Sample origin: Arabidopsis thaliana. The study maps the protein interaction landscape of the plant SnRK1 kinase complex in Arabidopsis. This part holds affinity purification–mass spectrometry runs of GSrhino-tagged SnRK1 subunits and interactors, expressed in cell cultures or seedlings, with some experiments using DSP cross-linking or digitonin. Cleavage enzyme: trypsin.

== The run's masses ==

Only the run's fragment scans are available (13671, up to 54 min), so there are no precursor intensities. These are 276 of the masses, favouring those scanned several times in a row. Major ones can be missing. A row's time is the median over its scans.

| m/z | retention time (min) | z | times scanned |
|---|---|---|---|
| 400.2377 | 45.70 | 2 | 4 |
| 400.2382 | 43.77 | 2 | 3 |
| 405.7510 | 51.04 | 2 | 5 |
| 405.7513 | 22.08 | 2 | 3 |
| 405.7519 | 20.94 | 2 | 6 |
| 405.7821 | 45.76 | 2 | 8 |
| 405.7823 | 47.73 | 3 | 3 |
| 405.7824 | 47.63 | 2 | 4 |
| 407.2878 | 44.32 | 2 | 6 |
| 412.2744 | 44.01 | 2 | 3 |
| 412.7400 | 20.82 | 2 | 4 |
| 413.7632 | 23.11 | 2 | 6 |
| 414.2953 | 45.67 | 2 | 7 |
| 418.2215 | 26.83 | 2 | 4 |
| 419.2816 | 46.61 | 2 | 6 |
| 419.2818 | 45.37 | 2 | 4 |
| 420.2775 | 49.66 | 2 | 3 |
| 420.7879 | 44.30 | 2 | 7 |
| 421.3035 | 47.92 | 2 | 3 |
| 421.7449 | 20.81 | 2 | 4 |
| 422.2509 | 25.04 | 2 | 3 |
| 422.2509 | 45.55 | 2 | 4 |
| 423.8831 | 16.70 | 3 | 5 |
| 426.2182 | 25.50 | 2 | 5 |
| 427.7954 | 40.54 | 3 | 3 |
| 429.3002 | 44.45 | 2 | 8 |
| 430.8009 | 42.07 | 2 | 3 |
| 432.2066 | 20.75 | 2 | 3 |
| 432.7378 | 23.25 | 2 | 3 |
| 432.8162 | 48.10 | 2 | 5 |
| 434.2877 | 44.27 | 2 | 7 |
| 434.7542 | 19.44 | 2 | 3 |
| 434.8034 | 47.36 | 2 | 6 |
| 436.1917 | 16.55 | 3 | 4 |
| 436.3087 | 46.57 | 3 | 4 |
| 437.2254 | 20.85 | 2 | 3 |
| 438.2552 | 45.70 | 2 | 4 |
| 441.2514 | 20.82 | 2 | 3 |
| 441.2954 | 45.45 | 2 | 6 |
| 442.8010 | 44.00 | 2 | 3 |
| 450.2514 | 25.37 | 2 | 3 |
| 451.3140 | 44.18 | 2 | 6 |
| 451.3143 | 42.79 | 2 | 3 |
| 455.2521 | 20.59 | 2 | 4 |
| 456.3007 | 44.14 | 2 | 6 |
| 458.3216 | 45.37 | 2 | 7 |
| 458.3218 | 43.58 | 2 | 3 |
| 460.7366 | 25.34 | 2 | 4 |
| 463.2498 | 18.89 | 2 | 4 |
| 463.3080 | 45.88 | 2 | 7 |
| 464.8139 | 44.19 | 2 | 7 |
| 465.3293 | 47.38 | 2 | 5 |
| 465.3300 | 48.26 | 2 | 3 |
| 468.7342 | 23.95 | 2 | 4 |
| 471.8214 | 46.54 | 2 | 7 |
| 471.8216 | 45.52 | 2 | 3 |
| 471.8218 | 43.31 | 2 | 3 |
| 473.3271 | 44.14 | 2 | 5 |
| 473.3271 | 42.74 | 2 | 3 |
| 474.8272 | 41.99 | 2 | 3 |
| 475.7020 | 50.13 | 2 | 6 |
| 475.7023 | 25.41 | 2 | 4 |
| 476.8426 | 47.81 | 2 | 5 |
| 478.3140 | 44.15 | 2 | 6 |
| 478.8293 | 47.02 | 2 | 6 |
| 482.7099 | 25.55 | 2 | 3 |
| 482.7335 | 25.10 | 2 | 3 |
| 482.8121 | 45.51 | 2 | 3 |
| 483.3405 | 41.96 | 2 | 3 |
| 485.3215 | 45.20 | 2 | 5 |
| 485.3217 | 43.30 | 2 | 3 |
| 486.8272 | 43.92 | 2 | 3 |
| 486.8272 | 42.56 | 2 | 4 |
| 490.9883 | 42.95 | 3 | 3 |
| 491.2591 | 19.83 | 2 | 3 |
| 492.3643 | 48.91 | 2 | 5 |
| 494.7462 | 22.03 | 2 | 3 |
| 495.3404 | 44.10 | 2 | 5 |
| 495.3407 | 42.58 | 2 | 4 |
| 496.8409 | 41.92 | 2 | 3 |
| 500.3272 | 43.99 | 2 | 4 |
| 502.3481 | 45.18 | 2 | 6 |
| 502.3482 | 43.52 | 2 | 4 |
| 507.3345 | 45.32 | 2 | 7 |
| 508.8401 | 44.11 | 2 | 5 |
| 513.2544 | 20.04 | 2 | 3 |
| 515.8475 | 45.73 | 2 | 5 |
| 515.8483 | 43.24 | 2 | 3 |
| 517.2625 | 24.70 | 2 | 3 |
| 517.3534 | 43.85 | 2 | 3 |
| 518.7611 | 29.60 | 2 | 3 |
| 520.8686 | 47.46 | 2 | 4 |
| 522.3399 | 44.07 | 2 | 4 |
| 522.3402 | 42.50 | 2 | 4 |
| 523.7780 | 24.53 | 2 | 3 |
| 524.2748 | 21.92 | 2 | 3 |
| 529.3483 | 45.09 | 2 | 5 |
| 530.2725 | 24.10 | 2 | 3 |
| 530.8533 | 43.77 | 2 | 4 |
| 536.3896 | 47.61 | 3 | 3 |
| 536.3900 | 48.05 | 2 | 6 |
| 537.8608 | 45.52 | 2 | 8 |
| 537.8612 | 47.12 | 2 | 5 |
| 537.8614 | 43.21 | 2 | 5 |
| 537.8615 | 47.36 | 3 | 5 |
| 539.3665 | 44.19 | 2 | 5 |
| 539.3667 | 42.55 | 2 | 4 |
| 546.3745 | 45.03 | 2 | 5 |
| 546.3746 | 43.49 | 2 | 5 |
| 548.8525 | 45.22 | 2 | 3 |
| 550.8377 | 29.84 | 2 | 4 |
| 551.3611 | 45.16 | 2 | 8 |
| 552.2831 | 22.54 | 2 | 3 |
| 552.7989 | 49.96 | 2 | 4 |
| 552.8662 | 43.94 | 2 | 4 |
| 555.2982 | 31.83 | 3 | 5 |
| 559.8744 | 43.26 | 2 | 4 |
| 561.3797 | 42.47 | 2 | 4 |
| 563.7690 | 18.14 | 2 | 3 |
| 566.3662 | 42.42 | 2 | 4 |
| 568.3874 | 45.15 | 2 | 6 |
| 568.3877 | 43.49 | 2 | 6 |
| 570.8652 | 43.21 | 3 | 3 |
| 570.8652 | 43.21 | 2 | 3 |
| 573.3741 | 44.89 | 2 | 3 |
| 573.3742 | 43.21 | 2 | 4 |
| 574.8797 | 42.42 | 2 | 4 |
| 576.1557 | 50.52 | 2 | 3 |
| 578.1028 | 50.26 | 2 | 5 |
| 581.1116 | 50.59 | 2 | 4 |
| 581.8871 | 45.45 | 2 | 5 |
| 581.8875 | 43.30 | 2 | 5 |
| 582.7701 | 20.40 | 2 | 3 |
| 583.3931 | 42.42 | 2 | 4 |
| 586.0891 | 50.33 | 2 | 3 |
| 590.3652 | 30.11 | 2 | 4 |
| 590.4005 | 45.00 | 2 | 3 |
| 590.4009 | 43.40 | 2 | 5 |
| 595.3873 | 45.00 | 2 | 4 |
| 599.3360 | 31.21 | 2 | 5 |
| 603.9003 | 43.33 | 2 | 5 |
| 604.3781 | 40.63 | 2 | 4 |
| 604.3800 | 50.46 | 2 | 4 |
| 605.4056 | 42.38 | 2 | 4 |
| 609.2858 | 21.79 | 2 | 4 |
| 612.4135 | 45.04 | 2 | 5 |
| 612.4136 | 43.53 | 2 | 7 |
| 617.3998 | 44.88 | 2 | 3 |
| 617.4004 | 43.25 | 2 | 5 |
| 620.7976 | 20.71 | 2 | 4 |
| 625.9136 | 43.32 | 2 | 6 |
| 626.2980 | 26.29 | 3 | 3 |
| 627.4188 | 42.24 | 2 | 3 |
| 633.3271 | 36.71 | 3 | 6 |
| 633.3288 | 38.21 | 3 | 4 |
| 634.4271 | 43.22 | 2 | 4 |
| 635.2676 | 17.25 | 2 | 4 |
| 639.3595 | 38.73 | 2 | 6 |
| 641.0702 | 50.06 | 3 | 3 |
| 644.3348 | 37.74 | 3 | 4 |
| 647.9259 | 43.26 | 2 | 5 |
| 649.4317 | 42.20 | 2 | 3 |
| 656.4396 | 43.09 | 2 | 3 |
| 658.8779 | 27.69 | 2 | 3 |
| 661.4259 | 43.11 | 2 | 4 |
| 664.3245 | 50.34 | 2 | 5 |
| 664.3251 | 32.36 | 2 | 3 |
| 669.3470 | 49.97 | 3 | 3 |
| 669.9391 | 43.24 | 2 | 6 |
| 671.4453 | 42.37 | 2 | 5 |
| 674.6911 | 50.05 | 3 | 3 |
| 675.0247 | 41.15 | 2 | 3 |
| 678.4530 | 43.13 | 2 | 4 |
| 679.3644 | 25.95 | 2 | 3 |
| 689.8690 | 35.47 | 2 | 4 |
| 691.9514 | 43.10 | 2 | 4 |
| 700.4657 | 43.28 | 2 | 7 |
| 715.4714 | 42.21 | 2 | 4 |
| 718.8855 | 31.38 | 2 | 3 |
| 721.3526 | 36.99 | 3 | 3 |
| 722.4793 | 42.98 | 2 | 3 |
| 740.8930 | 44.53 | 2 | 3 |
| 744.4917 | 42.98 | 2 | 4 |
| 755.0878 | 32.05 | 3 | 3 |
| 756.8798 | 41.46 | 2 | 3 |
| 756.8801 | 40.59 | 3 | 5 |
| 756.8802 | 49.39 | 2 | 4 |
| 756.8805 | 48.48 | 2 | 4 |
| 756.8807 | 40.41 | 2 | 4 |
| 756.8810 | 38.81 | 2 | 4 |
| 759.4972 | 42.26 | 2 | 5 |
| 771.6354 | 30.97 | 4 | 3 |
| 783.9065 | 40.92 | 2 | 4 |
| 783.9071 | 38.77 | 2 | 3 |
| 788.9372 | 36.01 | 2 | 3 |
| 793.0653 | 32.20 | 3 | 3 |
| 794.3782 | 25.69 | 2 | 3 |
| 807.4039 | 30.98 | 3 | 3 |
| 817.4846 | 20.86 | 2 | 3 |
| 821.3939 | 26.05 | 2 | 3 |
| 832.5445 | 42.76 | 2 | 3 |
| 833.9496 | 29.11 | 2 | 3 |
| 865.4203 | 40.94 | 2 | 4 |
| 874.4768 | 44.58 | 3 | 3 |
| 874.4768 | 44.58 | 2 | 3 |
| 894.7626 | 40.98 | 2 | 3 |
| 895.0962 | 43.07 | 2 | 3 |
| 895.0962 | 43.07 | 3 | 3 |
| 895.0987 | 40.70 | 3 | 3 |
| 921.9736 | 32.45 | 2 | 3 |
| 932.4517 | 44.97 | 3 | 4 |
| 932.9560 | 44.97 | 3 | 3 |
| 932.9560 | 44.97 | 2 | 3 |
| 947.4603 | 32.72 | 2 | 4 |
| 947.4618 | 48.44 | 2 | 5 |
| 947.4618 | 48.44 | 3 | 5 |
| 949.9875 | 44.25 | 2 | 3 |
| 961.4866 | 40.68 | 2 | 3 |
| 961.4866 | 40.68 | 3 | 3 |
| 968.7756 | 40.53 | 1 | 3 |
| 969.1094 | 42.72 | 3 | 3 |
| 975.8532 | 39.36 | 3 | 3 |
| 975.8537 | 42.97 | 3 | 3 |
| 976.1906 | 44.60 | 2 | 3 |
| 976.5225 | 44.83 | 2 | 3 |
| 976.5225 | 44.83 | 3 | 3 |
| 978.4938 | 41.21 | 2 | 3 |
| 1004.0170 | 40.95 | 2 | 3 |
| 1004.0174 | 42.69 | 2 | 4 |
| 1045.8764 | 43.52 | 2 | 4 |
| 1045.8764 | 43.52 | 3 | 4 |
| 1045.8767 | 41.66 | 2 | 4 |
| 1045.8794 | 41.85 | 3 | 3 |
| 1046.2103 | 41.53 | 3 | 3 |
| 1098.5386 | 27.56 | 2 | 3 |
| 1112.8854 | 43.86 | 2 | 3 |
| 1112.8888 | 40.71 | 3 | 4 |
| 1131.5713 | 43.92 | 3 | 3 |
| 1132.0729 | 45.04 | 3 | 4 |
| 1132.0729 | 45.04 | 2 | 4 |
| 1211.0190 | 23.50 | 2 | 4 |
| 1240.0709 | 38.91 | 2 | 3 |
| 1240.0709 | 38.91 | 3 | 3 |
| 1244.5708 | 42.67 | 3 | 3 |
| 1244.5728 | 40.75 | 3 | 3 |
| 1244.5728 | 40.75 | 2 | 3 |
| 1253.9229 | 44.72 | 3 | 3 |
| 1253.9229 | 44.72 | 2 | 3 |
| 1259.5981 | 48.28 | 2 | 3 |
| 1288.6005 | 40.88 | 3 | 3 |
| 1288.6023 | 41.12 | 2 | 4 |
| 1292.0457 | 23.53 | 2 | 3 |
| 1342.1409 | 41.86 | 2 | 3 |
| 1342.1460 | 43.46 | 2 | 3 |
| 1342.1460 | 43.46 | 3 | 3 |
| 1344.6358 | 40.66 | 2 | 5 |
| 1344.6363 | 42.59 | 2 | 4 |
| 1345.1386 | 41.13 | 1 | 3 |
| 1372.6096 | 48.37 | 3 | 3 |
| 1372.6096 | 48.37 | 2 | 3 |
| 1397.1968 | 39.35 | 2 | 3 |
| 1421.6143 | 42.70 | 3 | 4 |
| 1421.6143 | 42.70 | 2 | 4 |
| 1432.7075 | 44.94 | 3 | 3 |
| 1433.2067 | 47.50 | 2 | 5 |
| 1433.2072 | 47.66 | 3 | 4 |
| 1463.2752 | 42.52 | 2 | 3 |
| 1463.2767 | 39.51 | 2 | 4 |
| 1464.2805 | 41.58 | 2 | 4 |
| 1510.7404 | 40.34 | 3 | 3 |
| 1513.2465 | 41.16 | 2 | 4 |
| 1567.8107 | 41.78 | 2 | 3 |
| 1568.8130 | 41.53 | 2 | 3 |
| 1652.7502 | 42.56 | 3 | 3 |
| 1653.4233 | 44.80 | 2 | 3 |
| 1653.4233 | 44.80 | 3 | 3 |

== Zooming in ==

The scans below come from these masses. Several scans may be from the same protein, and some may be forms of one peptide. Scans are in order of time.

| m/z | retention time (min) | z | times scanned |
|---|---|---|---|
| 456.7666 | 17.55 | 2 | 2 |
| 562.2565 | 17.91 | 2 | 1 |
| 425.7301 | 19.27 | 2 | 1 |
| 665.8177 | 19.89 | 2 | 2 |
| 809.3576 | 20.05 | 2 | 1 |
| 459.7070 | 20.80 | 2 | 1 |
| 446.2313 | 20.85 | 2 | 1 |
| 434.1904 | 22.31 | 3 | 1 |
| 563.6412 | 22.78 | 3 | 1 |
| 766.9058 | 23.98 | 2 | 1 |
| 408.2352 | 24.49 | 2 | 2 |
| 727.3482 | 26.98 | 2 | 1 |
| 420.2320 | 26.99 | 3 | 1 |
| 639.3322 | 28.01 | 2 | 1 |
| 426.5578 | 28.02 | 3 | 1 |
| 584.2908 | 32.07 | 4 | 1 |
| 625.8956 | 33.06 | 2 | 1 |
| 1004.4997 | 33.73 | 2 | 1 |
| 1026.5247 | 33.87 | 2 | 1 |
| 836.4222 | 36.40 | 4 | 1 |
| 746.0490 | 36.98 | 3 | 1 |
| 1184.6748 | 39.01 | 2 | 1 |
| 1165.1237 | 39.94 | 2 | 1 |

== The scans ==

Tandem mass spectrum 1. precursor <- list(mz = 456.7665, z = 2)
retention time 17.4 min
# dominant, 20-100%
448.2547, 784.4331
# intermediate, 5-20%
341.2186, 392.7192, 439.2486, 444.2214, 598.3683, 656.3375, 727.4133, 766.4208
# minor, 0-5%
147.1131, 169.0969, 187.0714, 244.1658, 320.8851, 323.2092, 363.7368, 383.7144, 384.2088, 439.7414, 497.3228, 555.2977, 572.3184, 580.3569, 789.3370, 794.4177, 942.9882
Identified fragments: 147.1131 y1, 244.1658 y2, 341.2186 y3, 497.3228 y4, 598.3683 y5, 727.4133 y6, 784.4331 y7, 392.7192 y7^2, 572.3184 b5, 766.4208 b7, 383.7144 b7^2, 323.2092 y3-H2O, 580.3569 y5-H2O, 384.2088 y7-NH3^2, 169.0969 b2-NH3, 448.2547 precursor-NH3^2, 187.0714 int. GE, 444.2214 int. GETR
Possible peptides:
1) KGETRPPK, 0.99
Source protein: Chaperone DnaJ-domain superfamily protein (At5g22080, Q9C580)

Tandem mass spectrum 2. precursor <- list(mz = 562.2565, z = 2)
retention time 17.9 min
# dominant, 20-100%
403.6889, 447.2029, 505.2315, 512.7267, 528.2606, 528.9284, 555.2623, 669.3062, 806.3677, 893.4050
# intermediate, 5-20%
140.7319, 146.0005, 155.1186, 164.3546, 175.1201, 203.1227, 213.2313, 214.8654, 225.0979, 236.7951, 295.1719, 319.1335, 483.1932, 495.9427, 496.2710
Identified fragments: 175.1201 y1, 555.2623 y4, 669.3062 y5, 806.3677 y6, 403.6889 y6^2, 893.4050 y7, 447.2029 y7^2, 512.7267 y8^2, 203.1227 a2, 225.0979 int. SH
Possible peptides:
1) VMSHNENHR, 0.99
Source protein: Serine/threonine-protein kinase RUNKEL (RUK, F4JY37)

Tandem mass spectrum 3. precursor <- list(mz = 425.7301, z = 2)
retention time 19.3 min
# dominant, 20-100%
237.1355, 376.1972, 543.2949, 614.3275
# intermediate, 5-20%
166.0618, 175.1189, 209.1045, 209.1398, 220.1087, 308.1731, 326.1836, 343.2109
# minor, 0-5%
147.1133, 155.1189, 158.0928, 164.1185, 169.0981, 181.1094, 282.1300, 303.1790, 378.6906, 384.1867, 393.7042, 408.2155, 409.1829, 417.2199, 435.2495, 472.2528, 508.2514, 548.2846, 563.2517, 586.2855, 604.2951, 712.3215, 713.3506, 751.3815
Identified fragments: 175.1189 y1, 343.2109 y3, 472.2528 y4, 543.2949 y5, 614.3275 y6, 751.3815 y7, 376.1972 y7^2, 237.1355 b2, 308.1731 b3, 508.2514 b5, 158.0928 y1-NH3, 326.1836 y3-NH3, 209.1398 a2, 417.2199 precursor-NH3^2, 169.0981 int. PA, 181.1094 int. HA-CO, 209.1045 int. HA, 409.1829 int. HAAE
Possible peptides:
1) VHAAEPAR, 0.99
Source protein: Phospho-2-dehydro-3-deoxyheptonate aldolase 1, chloroplastic (DHS1, P29976)

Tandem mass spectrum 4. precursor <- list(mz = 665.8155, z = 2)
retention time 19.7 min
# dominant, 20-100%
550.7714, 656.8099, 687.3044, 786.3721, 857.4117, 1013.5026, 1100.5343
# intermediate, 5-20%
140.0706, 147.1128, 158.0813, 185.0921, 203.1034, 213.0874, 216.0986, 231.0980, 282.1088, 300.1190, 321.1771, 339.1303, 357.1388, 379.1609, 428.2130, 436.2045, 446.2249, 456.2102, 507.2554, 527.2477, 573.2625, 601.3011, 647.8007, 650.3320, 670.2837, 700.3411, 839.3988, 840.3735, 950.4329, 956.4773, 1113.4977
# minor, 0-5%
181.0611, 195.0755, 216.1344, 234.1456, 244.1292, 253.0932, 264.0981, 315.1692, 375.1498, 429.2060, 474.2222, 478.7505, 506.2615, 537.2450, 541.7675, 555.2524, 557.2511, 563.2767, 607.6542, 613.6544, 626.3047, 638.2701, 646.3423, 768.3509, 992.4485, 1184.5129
Identified fragments: 147.1128 y1, 234.1456 y2, 321.1771 y3, 436.2045 y4, 573.2625 y5, 687.3044 y6, 786.3721 y7, 857.4117 y8, 429.2060 y8^2, 956.4773 y9, 478.7505 y9^2, 1013.5026 y10, 507.2554 y10^2, 1100.5343 y11, 550.7714 y11^2, 601.3011 y12^2, 231.0980 b2, 375.1498 b4, 474.2222 b5, 1184.5129 b12, 216.1344 y2-H2O, 555.2524 y5-H2O, 670.2837 y6-NH3, 839.3988 y8-H2O, 541.7675 y11-H2O^2, 213.0874 b2-H2O, 300.1190 b3-H2O, 357.1388 b4-H2O, 456.2102 b5-H2O, 527.2477 b6-H2O, 992.4485 b10-H2O, 203.1034 a2, 446.2249 a5, 656.8099 precursor-H2O^2, 244.1292 int. SGV, 253.0932 int. HD, 315.1692 int. SGVA
Possible peptides:
1) ETSGVAVNHDSSK, 0.99
Source protein: Serine/threonine-protein kinase RUNKEL (RUK, F4JY37)

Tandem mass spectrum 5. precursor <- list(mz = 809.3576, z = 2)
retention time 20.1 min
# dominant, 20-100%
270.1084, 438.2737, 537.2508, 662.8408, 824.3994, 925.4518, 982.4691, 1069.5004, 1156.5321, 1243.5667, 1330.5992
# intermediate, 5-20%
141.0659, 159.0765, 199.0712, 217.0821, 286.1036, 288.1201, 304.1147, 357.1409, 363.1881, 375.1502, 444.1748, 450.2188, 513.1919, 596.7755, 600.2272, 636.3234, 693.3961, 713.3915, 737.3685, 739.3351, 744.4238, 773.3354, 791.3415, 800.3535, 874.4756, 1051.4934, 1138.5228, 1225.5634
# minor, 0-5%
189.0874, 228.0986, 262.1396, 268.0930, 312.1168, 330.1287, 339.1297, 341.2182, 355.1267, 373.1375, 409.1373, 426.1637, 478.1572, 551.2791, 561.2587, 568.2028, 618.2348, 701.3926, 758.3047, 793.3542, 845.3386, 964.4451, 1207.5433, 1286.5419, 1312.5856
Identified fragments: 262.1396 y2, 363.1881 y3, 450.2188 y4, 537.2508 y5, 636.3234 y6, 737.3685 y7, 824.3994 y8, 925.4518 y9, 982.4691 y10, 1069.5004 y11, 1156.5321 y12, 1243.5667 y13, 1330.5992 y14, 159.0765 b2, 288.1201 b3, 375.1502 b4, 1051.4934 y11-H2O, 1138.5228 y12-H2O, 1225.5634 y13-H2O, 1312.5856 y14-H2O, 141.0659 b2-H2O, 270.1084 b3-H2O, 357.1409 b4-H2O, 444.1748 b5-H2O, 618.2348 b7-H2O, 800.3535 precursor-H2O^2, 189.0874 int. TS, 199.0712 int. SE-H2O, 217.0821 int. SE, 286.1036 int. SES-H2O, 304.1147 int. SES
Possible peptides:
1) ASESSSSGTSTVSSTDK, 0.99
Source protein: Iron-sulfur cluster assembly SufBD family protein ABCI8, chloroplastic (ABCI8, Q9ZS97)

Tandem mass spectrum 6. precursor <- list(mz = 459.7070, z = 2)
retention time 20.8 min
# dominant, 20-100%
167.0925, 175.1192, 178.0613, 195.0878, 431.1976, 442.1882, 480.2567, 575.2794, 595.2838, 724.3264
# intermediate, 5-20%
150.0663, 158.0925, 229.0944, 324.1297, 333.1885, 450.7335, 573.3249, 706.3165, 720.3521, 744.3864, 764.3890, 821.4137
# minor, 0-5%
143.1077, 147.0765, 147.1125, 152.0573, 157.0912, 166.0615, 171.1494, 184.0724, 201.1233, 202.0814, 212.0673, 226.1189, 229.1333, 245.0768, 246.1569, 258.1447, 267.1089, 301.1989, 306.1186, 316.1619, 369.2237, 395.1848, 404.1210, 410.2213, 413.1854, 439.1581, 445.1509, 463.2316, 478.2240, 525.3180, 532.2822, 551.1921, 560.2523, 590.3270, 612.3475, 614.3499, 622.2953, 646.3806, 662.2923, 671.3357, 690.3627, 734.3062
Identified fragments: 175.1192 y1, 246.1569 y2, 333.1885 y3, 480.2567 y4, 595.2838 y5, 724.3264 y6, 431.1976 y7^2, 195.0878 b2, 324.1297 b3, 439.1581 b4, 158.0925 y1-NH3, 316.1619 y3-NH3, 463.2316 y4-NH3, 706.3165 y6-H2O, 306.1186 b3-H2O, 167.0925 a2, 245.0768 int. ED, 267.1089 int. HE
Possible peptides:
1) GHEDFSAR, 0.99
Source protein: FIP1[V]-like protein (FIPS5, F4KDH9)

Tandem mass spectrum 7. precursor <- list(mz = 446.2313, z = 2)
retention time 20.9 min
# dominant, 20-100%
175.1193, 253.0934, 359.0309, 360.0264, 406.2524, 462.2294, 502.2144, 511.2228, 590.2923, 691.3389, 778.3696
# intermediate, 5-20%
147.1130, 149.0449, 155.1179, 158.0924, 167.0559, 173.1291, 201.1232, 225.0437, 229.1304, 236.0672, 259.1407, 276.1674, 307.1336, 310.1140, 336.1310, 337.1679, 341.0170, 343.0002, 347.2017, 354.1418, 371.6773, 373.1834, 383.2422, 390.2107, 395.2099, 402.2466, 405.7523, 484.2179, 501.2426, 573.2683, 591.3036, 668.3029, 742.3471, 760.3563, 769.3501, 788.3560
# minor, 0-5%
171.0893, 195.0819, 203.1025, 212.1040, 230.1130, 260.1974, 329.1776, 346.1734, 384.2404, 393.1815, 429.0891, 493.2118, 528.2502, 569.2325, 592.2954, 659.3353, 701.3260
Identified fragments: 175.1193 y1, 276.1674 y2, 347.2017 y3, 462.2294 y4, 590.2923 y5, 691.3389 y6, 346.1734 y6^2, 778.3696 y7, 201.1232 b2, 158.0924 y1-NH3, 259.1407 y2-NH3, 573.2683 y5-NH3, 337.1679 y6-H2O^2, 760.3563 y7-H2O, 173.1291 a2
Possible peptides:
1) LSTQDATR, 0.99
Source protein: FIP1[V]-like protein (FIPS5, F4KDH9)

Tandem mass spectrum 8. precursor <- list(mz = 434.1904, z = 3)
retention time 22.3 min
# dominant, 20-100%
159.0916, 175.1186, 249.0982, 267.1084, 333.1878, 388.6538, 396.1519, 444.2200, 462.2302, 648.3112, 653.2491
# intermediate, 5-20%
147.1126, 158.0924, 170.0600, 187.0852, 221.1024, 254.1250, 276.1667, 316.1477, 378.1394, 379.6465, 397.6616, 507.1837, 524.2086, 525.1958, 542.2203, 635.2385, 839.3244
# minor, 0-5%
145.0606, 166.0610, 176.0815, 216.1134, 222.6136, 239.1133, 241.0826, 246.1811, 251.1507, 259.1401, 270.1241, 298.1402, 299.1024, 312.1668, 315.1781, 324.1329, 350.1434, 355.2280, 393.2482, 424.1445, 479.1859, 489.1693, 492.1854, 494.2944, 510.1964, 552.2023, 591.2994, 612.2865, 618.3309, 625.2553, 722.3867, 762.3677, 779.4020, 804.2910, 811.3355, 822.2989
Identified fragments: 175.1186 y1, 276.1667 y2, 333.1878 y3, 462.2302 y4, 648.3112 y5, 267.1084 b2, 396.1519 b3, 525.1958 b4, 653.2491 b5, 839.3244 b6, 158.0924 y1-NH3, 259.1401 y2-NH3, 315.1781 y3-H2O, 444.2200 y4-H2O, 222.6136 y4-H2O^2, 316.1477 y5-NH3^2, 249.0982 b2-H2O, 378.1394 b3-H2O, 507.1837 b4-H2O, 635.2385 b5-H2O, 822.2989 b6-NH3, 239.1133 a2, 625.2553 a5, 811.3355 a6, 524.2086 int. HEEQ, 159.0916 imm(W)
Possible peptides:
1) EHEEQWEGTR, 0.99
Source protein: Chaperone DnaJ-domain superfamily protein (At5g22080, Q9C580)

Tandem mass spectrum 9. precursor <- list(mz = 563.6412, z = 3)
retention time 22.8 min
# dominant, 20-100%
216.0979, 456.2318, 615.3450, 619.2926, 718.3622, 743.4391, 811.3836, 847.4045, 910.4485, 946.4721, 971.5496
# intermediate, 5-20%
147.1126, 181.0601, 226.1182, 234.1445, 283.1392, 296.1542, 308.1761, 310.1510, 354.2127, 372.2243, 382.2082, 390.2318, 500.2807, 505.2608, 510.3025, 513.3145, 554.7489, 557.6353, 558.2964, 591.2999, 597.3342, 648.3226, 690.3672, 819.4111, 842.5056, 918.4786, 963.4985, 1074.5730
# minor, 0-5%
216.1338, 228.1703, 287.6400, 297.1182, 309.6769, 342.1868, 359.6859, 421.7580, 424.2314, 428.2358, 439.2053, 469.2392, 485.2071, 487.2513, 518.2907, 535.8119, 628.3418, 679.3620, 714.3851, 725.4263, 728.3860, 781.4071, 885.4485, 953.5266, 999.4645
Identified fragments: 147.1126 y1, 234.1445 y2, 390.2318 y4, 518.2907 y5, 615.3450 y6, 308.1761 y6^2, 743.4391 y7, 372.2243 y7^2, 842.5056 y8, 421.7580 y8^2, 971.5496 y9, 535.8119 y10^2, 342.1868 b3, 456.2318 b4, 619.2926 b5, 310.1510 b5^2, 718.3622 b6, 359.6859 b6^2, 847.4045 b7, 946.4721 b8, 1074.5730 b9, 728.3860 b13^2, 216.1338 y2-H2O, 500.2807 y5-H2O, 597.3342 y6-H2O, 725.4263 y7-H2O, 439.2053 b4-NH3, 428.2358 a4, 591.2999 a5, 690.3672 a6, 819.4111 a7, 918.4786 a8, 557.6353 precursor-H2O^3, 226.1182 int. PQ, 228.1703 int. VK, 283.1392 int. PQG, 354.2127 int. KPQ, 382.2082 int. PQGV, 469.2392 int. PQGVS
Possible peptides:
1) RGQNYVEVKPQGVSK, 0.99
Source protein: Alpha,alpha-trehalose-phosphate synthase [UDP-forming] 6 (TPS6, Q94AH8)

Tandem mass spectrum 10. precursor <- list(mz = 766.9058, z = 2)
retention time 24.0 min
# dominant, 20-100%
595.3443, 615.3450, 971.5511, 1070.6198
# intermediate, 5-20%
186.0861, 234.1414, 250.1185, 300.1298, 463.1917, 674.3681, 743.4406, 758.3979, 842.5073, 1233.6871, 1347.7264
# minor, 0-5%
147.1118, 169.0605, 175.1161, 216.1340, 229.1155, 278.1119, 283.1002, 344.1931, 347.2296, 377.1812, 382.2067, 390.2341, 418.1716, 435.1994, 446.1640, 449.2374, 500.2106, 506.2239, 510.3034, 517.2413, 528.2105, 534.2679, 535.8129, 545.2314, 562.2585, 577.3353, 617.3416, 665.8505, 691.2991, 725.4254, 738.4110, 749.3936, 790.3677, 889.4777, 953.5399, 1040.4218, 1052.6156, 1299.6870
Compared with scan 9, the neutral mass is about 156.10 Da lighter. Recurring here: that scan's y1, y2, y4, y6, y7, y8, y9 and y10^2. Moved by the same mass: scan 9's b3 to 186.0861 (b2 here), b4 to 300.1298 (b3 here), b5 to 463.1917 (b4 here), b6 to 562.2585 (b5 here), b7 to 691.2991 (b6 here).
Identified fragments: 147.1118 y1, 234.1414 y2, 390.2341 y4, 615.3450 y6, 743.4406 y7, 842.5073 y8, 971.5511 y9, 1070.6198 y10, 535.8129 y10^2, 1233.6871 y11, 617.3416 y11^2, 1347.7264 y12, 674.3681 y12^2, 738.4110 y13^2, 186.0861 b2, 300.1298 b3, 463.1917 b4, 562.2585 b5, 691.2991 b6, 790.3677 b7, 1299.6870 b12, 216.1340 y2-H2O, 725.4254 y7-H2O, 953.5399 y9-H2O, 1052.6156 y10-H2O, 665.8505 y12-NH3^2, 169.0605 b2-NH3, 283.1002 b3-NH3, 446.1640 b4-NH3, 545.2314 b5-NH3, 435.1994 a4, 534.2679 a5, 758.3979 precursor-NH3^2, 250.1185 int. NY-CO, 278.1119 int. NY, 377.1812 int. NYV, 382.2067 int. PQGV, 506.2239 int. NYVE
Possible peptides:
1) GQNYVEVKPQGVSK, 0.99
Source protein: Alpha,alpha-trehalose-phosphate synthase [UDP-forming] 6 (TPS6, Q94AH8)

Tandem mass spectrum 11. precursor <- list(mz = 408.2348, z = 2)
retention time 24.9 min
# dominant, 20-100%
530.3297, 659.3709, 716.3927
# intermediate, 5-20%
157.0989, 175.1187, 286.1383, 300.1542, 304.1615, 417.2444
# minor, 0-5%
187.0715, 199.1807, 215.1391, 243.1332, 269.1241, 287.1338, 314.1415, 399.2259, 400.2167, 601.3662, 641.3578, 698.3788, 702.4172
Identified fragments: 175.1187 y1, 304.1615 y2, 417.2444 y3, 530.3297 y4, 659.3709 y5, 716.3927 y6, 157.0989 b2, 286.1383 b3, 399.2259 b4, 641.3578 b6, 287.1338 y2-NH3, 400.2167 y3-NH3, 698.3788 y6-H2O, 187.0715 int. GE, 215.1391 int. EL-CO, 243.1332 int. EL, 300.1542 int. GEL
Possible peptides:
1) VGELIER, 0.99
Source protein: Alpha,alpha-trehalose-phosphate synthase [UDP-forming] 6 (TPS6, Q94AH8)

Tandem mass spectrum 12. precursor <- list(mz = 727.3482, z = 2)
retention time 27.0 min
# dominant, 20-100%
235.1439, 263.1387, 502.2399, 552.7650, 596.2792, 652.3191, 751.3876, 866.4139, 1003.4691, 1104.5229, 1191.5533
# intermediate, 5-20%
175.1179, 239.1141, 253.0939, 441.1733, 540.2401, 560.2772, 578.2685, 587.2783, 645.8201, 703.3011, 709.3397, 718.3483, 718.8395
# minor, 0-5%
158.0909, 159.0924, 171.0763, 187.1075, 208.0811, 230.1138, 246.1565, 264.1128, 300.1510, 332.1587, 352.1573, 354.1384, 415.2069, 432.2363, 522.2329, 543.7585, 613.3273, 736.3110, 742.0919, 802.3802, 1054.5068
Identified fragments: 175.1179 y1, 246.1565 y2, 432.2363 y3, 652.3191 y5, 751.3876 y6, 866.4139 y7, 1003.4691 y8, 502.2399 y8^2, 1104.5229 y9, 552.7650 y9^2, 1191.5533 y10, 596.2792 y10^2, 645.8201 y11^2, 263.1387 b2, 703.3011 b6, 352.1573 b6^2, 802.3802 b7, 158.0909 y1-NH3, 415.2069 y3-NH3, 578.2685 y4-NH3, 543.7585 y9-H2O^2, 587.2783 y10-H2O^2, 332.1587 b3-H2O, 235.1439 a2, 718.3483 precursor-H2O^2, 718.8395 precursor-NH3^2, 187.1075 int. VS, 239.1141 int. TH, 253.0939 int. HD, 354.1384 int. THD, 441.1733 int. STHD, 159.0924 imm(W)
Possible peptides:
1) YVSTHDVGYWAR, 0.99
Source protein: Alpha,alpha-trehalose-phosphate synthase [UDP-forming] 6 (TPS6, Q94AH8)

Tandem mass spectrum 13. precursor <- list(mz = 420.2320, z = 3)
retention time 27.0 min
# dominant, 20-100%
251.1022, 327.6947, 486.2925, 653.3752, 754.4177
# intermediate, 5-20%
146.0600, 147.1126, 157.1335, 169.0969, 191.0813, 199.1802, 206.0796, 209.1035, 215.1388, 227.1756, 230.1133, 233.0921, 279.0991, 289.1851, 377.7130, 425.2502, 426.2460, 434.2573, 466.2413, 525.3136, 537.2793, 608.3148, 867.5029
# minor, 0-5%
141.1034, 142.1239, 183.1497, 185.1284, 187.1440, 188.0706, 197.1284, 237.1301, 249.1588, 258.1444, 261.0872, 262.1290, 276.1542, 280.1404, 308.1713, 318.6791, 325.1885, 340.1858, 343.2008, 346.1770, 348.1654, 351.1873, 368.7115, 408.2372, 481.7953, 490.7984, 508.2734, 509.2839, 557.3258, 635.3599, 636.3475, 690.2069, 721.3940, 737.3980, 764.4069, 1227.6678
Identified fragments: 147.1126 y1, 289.1851 y3, 426.2460 y4, 525.3136 y5, 653.3752 y6, 754.4177 y7, 377.7130 y7^2, 867.5029 y8, 434.2573 y8^2, 490.7984 y9^2, 279.0991 b2, 408.2372 y4-H2O, 636.3475 y6-NH3, 318.6791 y6-NH3^2, 737.3980 y7-NH3, 368.7115 y7-H2O^2, 425.2502 y8-H2O^2, 481.7953 y9-H2O^2, 261.0872 b2-H2O, 251.1022 a2, 187.1440 int. LT-CO, 197.1284 int. LT-H2O, 199.1802 int. IL-CO, 209.1035 int. HA, 215.1388 int. LT, 227.1756 int. IL, 230.1133 int. TQ, 280.1404 int. HAA, 308.1713 int. VHA, 466.2413 int. TQVH
Possible peptides:
1) DYILTQVHAAK, 0.99
Source protein: Chaperone DnaJ-domain superfamily protein (At5g22080, Q9C580)

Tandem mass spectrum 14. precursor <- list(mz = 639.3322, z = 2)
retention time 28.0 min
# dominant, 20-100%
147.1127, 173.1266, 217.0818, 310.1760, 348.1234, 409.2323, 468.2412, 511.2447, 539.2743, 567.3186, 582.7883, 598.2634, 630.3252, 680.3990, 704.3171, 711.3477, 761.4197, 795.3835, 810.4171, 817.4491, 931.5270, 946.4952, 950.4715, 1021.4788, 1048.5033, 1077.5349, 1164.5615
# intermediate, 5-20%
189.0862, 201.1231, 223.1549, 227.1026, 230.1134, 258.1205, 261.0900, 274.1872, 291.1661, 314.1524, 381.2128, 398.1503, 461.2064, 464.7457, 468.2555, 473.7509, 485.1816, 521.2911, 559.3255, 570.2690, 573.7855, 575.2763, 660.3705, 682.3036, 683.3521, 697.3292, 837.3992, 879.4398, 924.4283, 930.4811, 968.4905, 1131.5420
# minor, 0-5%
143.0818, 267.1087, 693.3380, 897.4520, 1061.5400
Identified fragments: 147.1127 y1, 310.1760 y2, 381.2128 y3, 468.2412 y4, 567.3186 y5, 680.3990 y6, 817.4491 y7, 409.2323 y7^2, 946.4952 y8, 473.7509 y8^2, 1077.5349 y9, 539.2743 y9^2, 1164.5615 y10, 582.7883 y10^2, 201.1231 b2, 461.2064 b4, 598.2634 b5, 711.3477 b6, 810.4171 b7, 897.4520 b8, 968.4905 b9, 1131.5420 b10, 464.7457 y8-H2O^2, 573.7855 y10-H2O^2, 314.1524 b3-H2O, 693.3380 b6-H2O, 879.4398 b8-H2O, 950.4715 b9-H2O, 173.1266 a2, 570.2690 a5, 683.3521 a6, 630.3252 precursor-H2O^2, 261.0900 int. ME, 267.1087 int. EH, 348.1234 int. SME, 398.1503 int. MEH, 485.1816 int. SMEH
Possible peptides:
1) LSMEHIVSAYK, 0.99
Source protein: Alpha,alpha-trehalose-phosphate synthase [UDP-forming] 6 (TPS6, Q94AH8)

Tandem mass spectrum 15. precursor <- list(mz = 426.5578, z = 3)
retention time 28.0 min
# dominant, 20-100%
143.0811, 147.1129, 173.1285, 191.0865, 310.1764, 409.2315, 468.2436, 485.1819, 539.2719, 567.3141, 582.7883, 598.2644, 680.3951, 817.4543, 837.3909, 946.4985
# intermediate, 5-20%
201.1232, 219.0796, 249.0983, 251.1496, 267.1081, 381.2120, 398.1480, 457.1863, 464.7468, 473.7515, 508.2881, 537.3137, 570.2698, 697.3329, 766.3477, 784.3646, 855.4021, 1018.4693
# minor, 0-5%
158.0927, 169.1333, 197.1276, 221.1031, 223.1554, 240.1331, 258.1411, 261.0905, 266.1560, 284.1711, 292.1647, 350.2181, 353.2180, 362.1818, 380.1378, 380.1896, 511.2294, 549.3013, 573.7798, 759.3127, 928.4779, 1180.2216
The same neutral mass as scan 14, in a different charge state and at about the same time. Shared peaks include that scan's y5, y6, y7, y7^2, y8, y8^2, y9^2 and y10^2.
Identified fragments: 147.1129 y1, 310.1764 y2, 381.2120 y3, 468.2436 y4, 567.3141 y5, 680.3951 y6, 817.4543 y7, 409.2315 y7^2, 946.4985 y8, 473.7515 y8^2, 539.2719 y9^2, 582.7883 y10^2, 201.1232 b2, 598.2644 b5, 292.1647 y2-H2O, 549.3013 y5-H2O, 464.7468 y8-H2O^2, 573.7798 y10-H2O^2, 173.1285 a2, 570.2698 a5, 191.0865 int. SM-CO, 219.0796 int. SM, 223.1554 int. HI-CO, 249.0983 int. EH-H2O, 251.1496 int. HI, 261.0905 int. ME, 267.1081 int. EH, 350.2181 int. HIV, 362.1818 int. EHI-H2O, 380.1378 int. MEH-H2O, 380.1896 int. EHI, 398.1480 int. MEH, 485.1819 int. SMEH, 511.2294 int. MEHI
Possible peptides:
1) LSMEHIVSAYK, 0.99
Source protein: Alpha,alpha-trehalose-phosphate synthase [UDP-forming] 6 (TPS6, Q94AH8)

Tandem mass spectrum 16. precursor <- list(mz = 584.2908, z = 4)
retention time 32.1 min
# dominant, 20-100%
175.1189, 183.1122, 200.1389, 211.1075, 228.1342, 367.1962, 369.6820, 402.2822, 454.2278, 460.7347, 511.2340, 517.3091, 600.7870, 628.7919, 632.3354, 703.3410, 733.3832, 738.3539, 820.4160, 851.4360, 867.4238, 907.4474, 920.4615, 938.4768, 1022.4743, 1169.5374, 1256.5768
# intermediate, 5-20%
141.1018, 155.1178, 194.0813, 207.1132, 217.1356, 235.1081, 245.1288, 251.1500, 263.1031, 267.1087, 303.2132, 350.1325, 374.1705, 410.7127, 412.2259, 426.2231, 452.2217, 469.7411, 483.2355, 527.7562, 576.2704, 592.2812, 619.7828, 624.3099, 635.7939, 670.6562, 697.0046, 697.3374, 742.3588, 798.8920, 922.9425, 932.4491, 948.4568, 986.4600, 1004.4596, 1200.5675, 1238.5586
Identified fragments: 175.1189 y1, 303.2132 y2, 402.2822 y3, 517.3091 y4, 632.3354 y5, 733.3832 y6, 367.1962 y6^2, 820.4160 y7, 410.7127 y7^2, 907.4474 y8, 454.2278 y8^2, 1022.4743 y9, 1169.5374 y10, 1256.5768 y11, 628.7919 y11^2, 742.3588 y13^2, 798.8920 y14^2, 867.4238 y15^2, 670.6562 y17^3, 228.1342 b2, 738.3539 b6, 369.6820 b6^2, 851.4360 b7, 426.2231 b7^2, 1004.4596 y9-H2O, 576.2704 y10-H2O^2, 1238.5586 y11-H2O, 619.7828 y11-H2O^2, 922.9425 y16-H2O^2, 211.1075 b2-NH3, 948.4568 b8-NH3, 200.1389 a2, 207.1132 int. SF-CO, 217.1356 int. PF-CO, 235.1081 int. SF, 245.1288 int. PF, 251.1500 int. HL, 263.1031 int. FD, 267.1087 int. EH, 350.1325 int. SFD, 374.1705 int. PFE, 624.3099 int. PFEHL
Possible peptides:
1) LNPFEHLNLSFDSSTDDVKR, 0.99
Source protein: Chaperone DnaJ-domain superfamily protein (At5g22080, Q9C580)

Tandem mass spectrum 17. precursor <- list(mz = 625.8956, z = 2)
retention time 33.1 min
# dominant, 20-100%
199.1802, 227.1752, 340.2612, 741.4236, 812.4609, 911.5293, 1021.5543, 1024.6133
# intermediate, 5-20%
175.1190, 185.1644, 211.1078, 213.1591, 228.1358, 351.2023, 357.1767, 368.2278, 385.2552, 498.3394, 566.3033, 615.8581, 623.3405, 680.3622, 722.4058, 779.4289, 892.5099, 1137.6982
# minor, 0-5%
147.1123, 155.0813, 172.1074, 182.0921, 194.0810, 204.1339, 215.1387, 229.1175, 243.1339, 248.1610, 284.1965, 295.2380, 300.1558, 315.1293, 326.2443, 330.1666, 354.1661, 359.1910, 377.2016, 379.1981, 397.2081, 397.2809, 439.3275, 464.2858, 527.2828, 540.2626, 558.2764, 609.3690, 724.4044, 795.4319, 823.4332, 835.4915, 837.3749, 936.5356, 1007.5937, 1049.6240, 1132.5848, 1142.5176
Identified fragments: 175.1190 y1, 385.2552 y3, 498.3394 y4, 741.4236 y6, 812.4609 y7, 911.5293 y8, 1024.6133 y9, 1137.6982 y10, 227.1752 b2, 340.2612 b3, 439.3275 b4, 368.2278 y3-NH3, 609.3690 y5-H2O, 724.4044 y6-NH3, 795.4319 y7-NH3, 1007.5937 y9-NH3, 199.1802 a2, 185.1644 int. IV-CO, 213.1591 int. IV, 215.1387 int. EL-CO, 243.1339 int. EL, 284.1965 int. IVA, 315.1293 int. ANE, 326.2443 int. IIV, 397.2809 int. IIVA
Possible peptides:
1) IIIVANELPIR, 0.99
Source protein: Alpha,alpha-trehalose-phosphate synthase [UDP-forming] 6 (TPS6, Q94AH8)
Probable co-eluting peptide: VQEIVSEIFGK (2+), giving 147.1123 y1, 204.1339 y2, 228.1358 b2, 351.2023 y3, 357.1767 b3, 464.2858 y4, 680.3622 y6, 779.4289 y7, 892.5099 y8, 1021.5543 y9

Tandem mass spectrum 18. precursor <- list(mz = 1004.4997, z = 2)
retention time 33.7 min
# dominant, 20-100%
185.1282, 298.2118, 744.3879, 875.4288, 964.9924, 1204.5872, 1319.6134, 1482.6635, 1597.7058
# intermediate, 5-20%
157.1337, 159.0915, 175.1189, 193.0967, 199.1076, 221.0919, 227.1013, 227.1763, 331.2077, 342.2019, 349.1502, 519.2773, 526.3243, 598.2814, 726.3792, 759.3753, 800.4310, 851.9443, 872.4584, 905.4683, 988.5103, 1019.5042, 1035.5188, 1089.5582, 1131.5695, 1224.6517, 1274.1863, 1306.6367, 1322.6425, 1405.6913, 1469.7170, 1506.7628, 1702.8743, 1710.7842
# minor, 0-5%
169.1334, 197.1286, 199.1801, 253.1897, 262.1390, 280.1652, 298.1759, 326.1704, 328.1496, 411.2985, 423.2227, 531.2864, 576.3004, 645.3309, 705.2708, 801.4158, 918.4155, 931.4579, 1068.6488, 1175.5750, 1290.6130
Identified fragments: 262.1390 y2, 519.2773 y5, 744.3879 y7, 875.4288 y8, 988.5103 y9, 1089.5582 y10, 1204.5872 y11, 1319.6134 y12, 1482.6635 y13, 1597.7058 y14, 1710.7842 y15, 185.1282 b2, 298.2118 b3, 411.2985 b4, 526.3243 b5, 726.3792 y7-H2O, 157.1337 a2, 199.1801 int. IL-CO, 227.1763 int. IL, 342.2019 int. LLD, 598.2814 int. PQGSID
Possible peptides:
1) AILLDYDDTLMPQGSIDK, 0.99
Source protein: Alpha,alpha-trehalose-phosphate synthase [UDP-forming] 6 (TPS6, Q94AH8)

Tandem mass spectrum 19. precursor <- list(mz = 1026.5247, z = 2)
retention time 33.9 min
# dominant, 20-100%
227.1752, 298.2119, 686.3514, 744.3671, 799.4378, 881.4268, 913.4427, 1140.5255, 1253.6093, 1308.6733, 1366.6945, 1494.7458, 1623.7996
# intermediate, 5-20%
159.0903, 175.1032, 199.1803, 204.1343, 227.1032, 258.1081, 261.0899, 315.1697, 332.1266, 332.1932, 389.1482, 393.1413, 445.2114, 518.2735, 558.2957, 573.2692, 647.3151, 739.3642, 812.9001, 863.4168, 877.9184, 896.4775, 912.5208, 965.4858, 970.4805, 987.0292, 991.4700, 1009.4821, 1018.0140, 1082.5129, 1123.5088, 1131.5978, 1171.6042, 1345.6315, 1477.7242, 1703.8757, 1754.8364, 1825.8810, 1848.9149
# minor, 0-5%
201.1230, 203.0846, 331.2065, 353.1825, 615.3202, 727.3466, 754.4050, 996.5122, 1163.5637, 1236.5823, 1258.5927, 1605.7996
Identified fragments: 204.1343 y2, 332.1932 y3, 518.2735 y4, 647.3151 y5, 744.3671 y6, 881.4268 y7, 1009.4821 y8, 1140.5255 y9, 1253.6093 y10, 1366.6945 y11, 1494.7458 y12, 1623.7996 y13, 1754.8364 y14, 877.9184 y14^2, 1825.8810 y15, 913.4427 y15^2, 227.1752 b2, 298.2119 b3, 558.2957 b5, 686.3514 b6, 799.4378 b7, 912.5208 b8, 1308.6733 b11, 1848.9149 b15, 315.1697 y3-NH3, 727.3466 y6-NH3, 863.4168 y7-H2O, 991.4700 y8-H2O, 1123.5088 y9-NH3, 1236.5823 y10-NH3, 1477.7242 y12-NH3, 739.3642 y12-NH3^2, 199.1803 a2, 1018.0140 precursor-NH3^2, 203.0846 int. AM, 227.1032 int. PE, 258.1081 int. EQ, 261.0899 int. ME, 332.1266 int. AME, 389.1482 int. MEQ, 445.2114 int. LAME, 159.0903 imm(W)
Possible peptides:
1) LLAMEQLLMQHPEWQGK, 0.99
Source protein: Alpha,alpha-trehalose-phosphate synthase [UDP-forming] 6 (TPS6, Q94AH8)

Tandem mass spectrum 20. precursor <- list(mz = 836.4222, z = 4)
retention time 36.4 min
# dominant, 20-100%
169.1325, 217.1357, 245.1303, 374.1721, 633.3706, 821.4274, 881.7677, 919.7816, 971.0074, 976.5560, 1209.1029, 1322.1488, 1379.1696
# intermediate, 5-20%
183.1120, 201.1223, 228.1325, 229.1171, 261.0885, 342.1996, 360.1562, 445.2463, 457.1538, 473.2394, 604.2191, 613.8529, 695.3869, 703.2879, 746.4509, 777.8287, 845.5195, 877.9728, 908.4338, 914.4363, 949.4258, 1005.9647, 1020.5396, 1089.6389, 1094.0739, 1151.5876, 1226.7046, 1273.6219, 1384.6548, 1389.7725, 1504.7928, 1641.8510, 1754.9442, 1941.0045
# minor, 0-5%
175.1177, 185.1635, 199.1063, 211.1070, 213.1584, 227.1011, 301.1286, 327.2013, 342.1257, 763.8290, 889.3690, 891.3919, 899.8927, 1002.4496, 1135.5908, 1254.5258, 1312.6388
Identified fragments: 175.1177 y1, 633.3706 y5, 746.4509 y6, 845.5195 y7, 976.5560 y8, 1089.6389 y9, 1226.7046 y10, 613.8529 y10^2, 1389.7725 y11, 695.3869 y11^2, 1504.7928 y12, 1641.8510 y13, 821.4274 y13^2, 1754.9442 y14, 877.9728 y14^2, 1941.0045 y15, 971.0074 y15^2, 1020.5396 y16^2, 1094.0739 y17^2, 1151.5876 y18^2, 1209.1029 y19^2, 1273.6219 y20^2, 1322.1488 y21^2, 881.7677 y21^3, 1379.1696 y22^2, 919.7816 y22^3, 245.1303 b2, 374.1721 b3, 473.2394 b4, 217.1357 a2, 445.2463 a4, 185.1635 int. VI-CO, 199.1063 int. PT, 201.1223 int. EV-CO, 211.1070 int. EV-H2O, 213.1584 int. VI, 227.1011 int. PE, 228.1325 int. IN, 229.1171 int. EV, 261.0885 int. ME, 301.1286 int. YH, 327.2013 int. VIN, 342.1257 int. PED, 342.1996 int. EVI, 360.1562 int. MEV, 457.1538 int. PEDD, 604.2191 int. PEDDF, 703.2879 int. PEDDFV
Possible peptides:
1) IMEVINPEDDFVWIHDYHLMVLPTFLR, 0.99
Source protein: Alpha,alpha-trehalose-phosphate synthase [UDP-forming] 6 (TPS6, Q94AH8)

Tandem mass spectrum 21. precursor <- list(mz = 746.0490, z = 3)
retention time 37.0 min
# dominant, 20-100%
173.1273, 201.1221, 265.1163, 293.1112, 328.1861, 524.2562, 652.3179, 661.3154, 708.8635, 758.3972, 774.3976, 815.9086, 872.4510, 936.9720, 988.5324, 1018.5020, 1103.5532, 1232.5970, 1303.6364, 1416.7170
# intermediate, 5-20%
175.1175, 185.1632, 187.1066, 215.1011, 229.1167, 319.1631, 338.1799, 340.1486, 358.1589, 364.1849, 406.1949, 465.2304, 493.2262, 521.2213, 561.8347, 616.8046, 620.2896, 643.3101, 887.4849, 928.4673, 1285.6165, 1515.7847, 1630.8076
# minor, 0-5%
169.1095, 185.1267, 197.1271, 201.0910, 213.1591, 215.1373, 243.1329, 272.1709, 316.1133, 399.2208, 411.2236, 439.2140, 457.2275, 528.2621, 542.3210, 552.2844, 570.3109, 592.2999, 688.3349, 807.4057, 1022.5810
Identified fragments: 175.1175 y1, 338.1799 y2, 524.2562 y3, 661.3154 y4, 774.3976 y5, 887.4849 y6, 988.5324 y7, 1103.5532 y8, 552.2844 y8^2, 1232.5970 y9, 616.8046 y9^2, 1303.6364 y10, 652.3179 y10^2, 1416.7170 y11, 708.8635 y11^2, 1515.7847 y12, 758.3972 y12^2, 1630.8076 y13, 815.9086 y13^2, 872.4510 y14^2, 936.9720 y15^2, 1018.5020 y16^2, 201.1221 b2, 364.1849 b3, 493.2262 b4, 1285.6165 y10-H2O, 643.3101 y10-H2O^2, 928.4673 y15-NH3^2, 173.1273 a2, 465.2304 a4, 185.1267 int. LA, 185.1632 int. VL-CO, 187.1066 int. DV-CO, 197.1271 int. TI-H2O, 213.1591 int. VL, 215.1011 int. DV, 215.1373 int. TI, 229.1167 int. LD, 243.1329 int. EL, 265.1163 int. YE-CO, 293.1112 int. YE, 316.1133 int. AED, 328.1861 int. LDV, 340.1486 int. ELD-H2O, 358.1589 int. ELD, 399.2208 int. DVLA, 406.1949 int. LYE, 457.2275 int. ELDV, 521.2213 int. YELD
Possible peptides:
1) SLYELDVLAEDTILHWYR, 0.99
Source protein: hypothetical protein (AT9943_LOCUS4660, A0A7G2E065)

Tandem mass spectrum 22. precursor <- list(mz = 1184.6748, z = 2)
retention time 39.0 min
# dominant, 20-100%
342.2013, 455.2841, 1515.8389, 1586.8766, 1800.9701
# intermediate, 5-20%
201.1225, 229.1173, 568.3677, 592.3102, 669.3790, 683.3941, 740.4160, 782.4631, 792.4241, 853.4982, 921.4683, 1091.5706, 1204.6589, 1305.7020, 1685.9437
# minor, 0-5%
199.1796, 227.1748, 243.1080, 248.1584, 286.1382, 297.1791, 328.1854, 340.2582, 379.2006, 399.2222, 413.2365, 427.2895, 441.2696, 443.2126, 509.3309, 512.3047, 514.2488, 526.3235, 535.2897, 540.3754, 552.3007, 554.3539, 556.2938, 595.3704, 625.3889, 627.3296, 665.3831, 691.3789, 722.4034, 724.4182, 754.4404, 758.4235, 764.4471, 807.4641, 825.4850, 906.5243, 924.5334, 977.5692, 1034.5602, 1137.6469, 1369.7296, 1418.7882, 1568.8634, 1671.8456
Identified fragments: 248.1584 y2, 379.2006 y3, 535.2897 y5, 592.3102 y6, 691.3789 y7, 792.4241 y8, 921.4683 y9, 1034.5602 y10, 1091.5706 y11, 1204.6589 y12, 1305.7020 y13, 1418.7882 y14, 1515.8389 y15, 758.4235 y15^2, 1586.8766 y16, 1685.9437 y17, 1800.9701 y18, 229.1173 b2, 342.2013 b3, 455.2841 b4, 568.3677 b5, 683.3941 b6, 782.4631 b7, 853.4982 b8, 1568.8634 y16-H2O, 665.3831 b6-H2O, 764.4471 b7-H2O, 201.1225 a2, 427.2895 a4, 540.3754 a5, 199.1796 int. IL-CO, 227.1748 int. IL, 286.1382 int. DVA, 328.1854 int. LDV, 340.2582 int. ILL, 399.2222 int. LDVA, 413.2365 int. LGIE, 441.2696 int. LLDV
Possible peptides:
1) DILLLDVAPLTLGIETVGGVMTK, 0.99
Source protein: Heat shock 70 kDa protein BIP2 (BIP2, Q39043) (or a close relative)

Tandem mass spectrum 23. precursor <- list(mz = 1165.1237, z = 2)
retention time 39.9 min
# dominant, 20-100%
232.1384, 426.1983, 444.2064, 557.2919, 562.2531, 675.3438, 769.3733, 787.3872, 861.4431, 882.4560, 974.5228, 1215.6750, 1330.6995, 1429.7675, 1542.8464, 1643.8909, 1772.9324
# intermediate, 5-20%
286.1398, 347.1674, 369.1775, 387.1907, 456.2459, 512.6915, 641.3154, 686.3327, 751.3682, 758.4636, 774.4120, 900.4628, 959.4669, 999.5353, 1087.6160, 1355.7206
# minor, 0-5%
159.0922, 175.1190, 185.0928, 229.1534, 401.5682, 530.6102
Identified fragments: 175.1190 y1, 232.1384 y2, 347.1674 y3, 562.2531 y5, 675.3438 y6, 774.4120 y7, 861.4431 y8, 974.5228 y9, 1087.6160 y10, 1215.6750 y11, 1330.6995 y12, 1429.7675 y13, 1542.8464 y14, 1643.8909 y15, 1772.9324 y16, 185.0928 b2, 286.1398 b3, 387.1907 b4, 444.2064 b5, 557.2919 b6, 686.3327 b7, 787.3872 b8, 900.4628 b9, 999.5353 b10, 1355.7206 b13, 369.1775 b4-H2O, 426.1983 b5-H2O, 769.3733 b8-H2O, 882.4560 b9-H2O, 456.2459 int. LVDQ
Possible peptides:
1) (ac)-AATTGLETLVDQIISVITNDGR, 0.90
Source protein: Sm-like protein LSM8 (LSM8, Q8VYI0)

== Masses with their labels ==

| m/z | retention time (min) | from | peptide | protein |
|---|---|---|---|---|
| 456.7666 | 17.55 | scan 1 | KGETRPPK | Chaperone DnaJ-domain superfamily protein (Q9C580) |
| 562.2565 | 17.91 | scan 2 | VMSHNENHR | RUK |
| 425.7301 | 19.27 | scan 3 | VHAAEPAR | DHS1 |
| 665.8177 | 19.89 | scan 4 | ETSGVAVNHDSSK | RUK |
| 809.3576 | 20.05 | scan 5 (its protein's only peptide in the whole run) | ASESSSSGTSTVSSTDK | ABCI8 (rests on one peptide) |
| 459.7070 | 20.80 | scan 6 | GHEDFSAR | FIPS5 |
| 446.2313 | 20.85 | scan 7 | LSTQDATR | FIPS5 |
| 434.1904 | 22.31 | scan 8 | EHEEQWEGTR | Chaperone DnaJ-domain superfamily protein (Q9C580) |
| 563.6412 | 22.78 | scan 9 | RGQNYVEVKPQGVSK | TPS6 |
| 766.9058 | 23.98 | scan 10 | GQNYVEVKPQGVSK | TPS6 |
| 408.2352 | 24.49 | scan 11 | VGELIER | TPS6 |
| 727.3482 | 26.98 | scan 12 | YVSTHDVGYWAR | TPS6 |
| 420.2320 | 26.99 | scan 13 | DYILTQVHAAK | Chaperone DnaJ-domain superfamily protein (Q9C580) |
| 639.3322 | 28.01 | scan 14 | LSMEHIVSAYK | TPS6 |
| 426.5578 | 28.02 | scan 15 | LSMEHIVSAYK | TPS6 |
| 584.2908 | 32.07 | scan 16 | LNPFEHLNLSFDSSTDDVKR | Chaperone DnaJ-domain superfamily protein (Q9C580) |
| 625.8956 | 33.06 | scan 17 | IIIVANELPIR | TPS6 |
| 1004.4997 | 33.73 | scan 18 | AILLDYDDTLMPQGSIDK | TPS6 |
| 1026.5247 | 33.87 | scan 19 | LLAMEQLLMQHPEWQGK | TPS6 |
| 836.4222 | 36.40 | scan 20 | IMEVINPEDDFVWIHDYHLMVLPTFLR | TPS6 |
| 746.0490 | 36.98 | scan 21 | SLYELDVLAEDTILHWYR | hypothetical protein (A0A7G2E065) |
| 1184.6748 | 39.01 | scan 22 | DILLLDVAPLTLGIETVGGVMTK | BIP2 (or a close relative) |
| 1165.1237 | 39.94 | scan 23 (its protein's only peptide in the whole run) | (ac)-AATTGLETLVDQIISVITNDGR | LSM8 (rests on one peptide) |

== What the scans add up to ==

- Scans 1, 8, 13 and 16: 4 peptides of Chaperone DnaJ-domain superfamily protein (At5g22080, Q9C580). These scans cover residues 37-56, 96-106, 193-202 and 221-228 of its 246 residues.
- Scans 2 and 4: 2 peptides of Serine/threonine-protein kinase RUNKEL (RUK, F4JY37). These scans cover residues 426-434 and 490-502 of its 1366 residues.
- Scans 6 and 7: 2 peptides of FIP1[V]-like protein (FIPS5, F4KDH9). These scans cover residues 65-72 and 939-946 of its 1196 residues.
- Scans 9, 10, 11, 12, 14, 15, 17, 18, 19 and 20: 9 peptides of Alpha,alpha-trehalose-phosphate synthase [UDP-forming] 6 (TPS6, Q94AH8). These scans cover residues 55-65, 199-225, 332-338, 363-379, 538-549, 588-598, 604-621 and 755-769 of its 860 residues.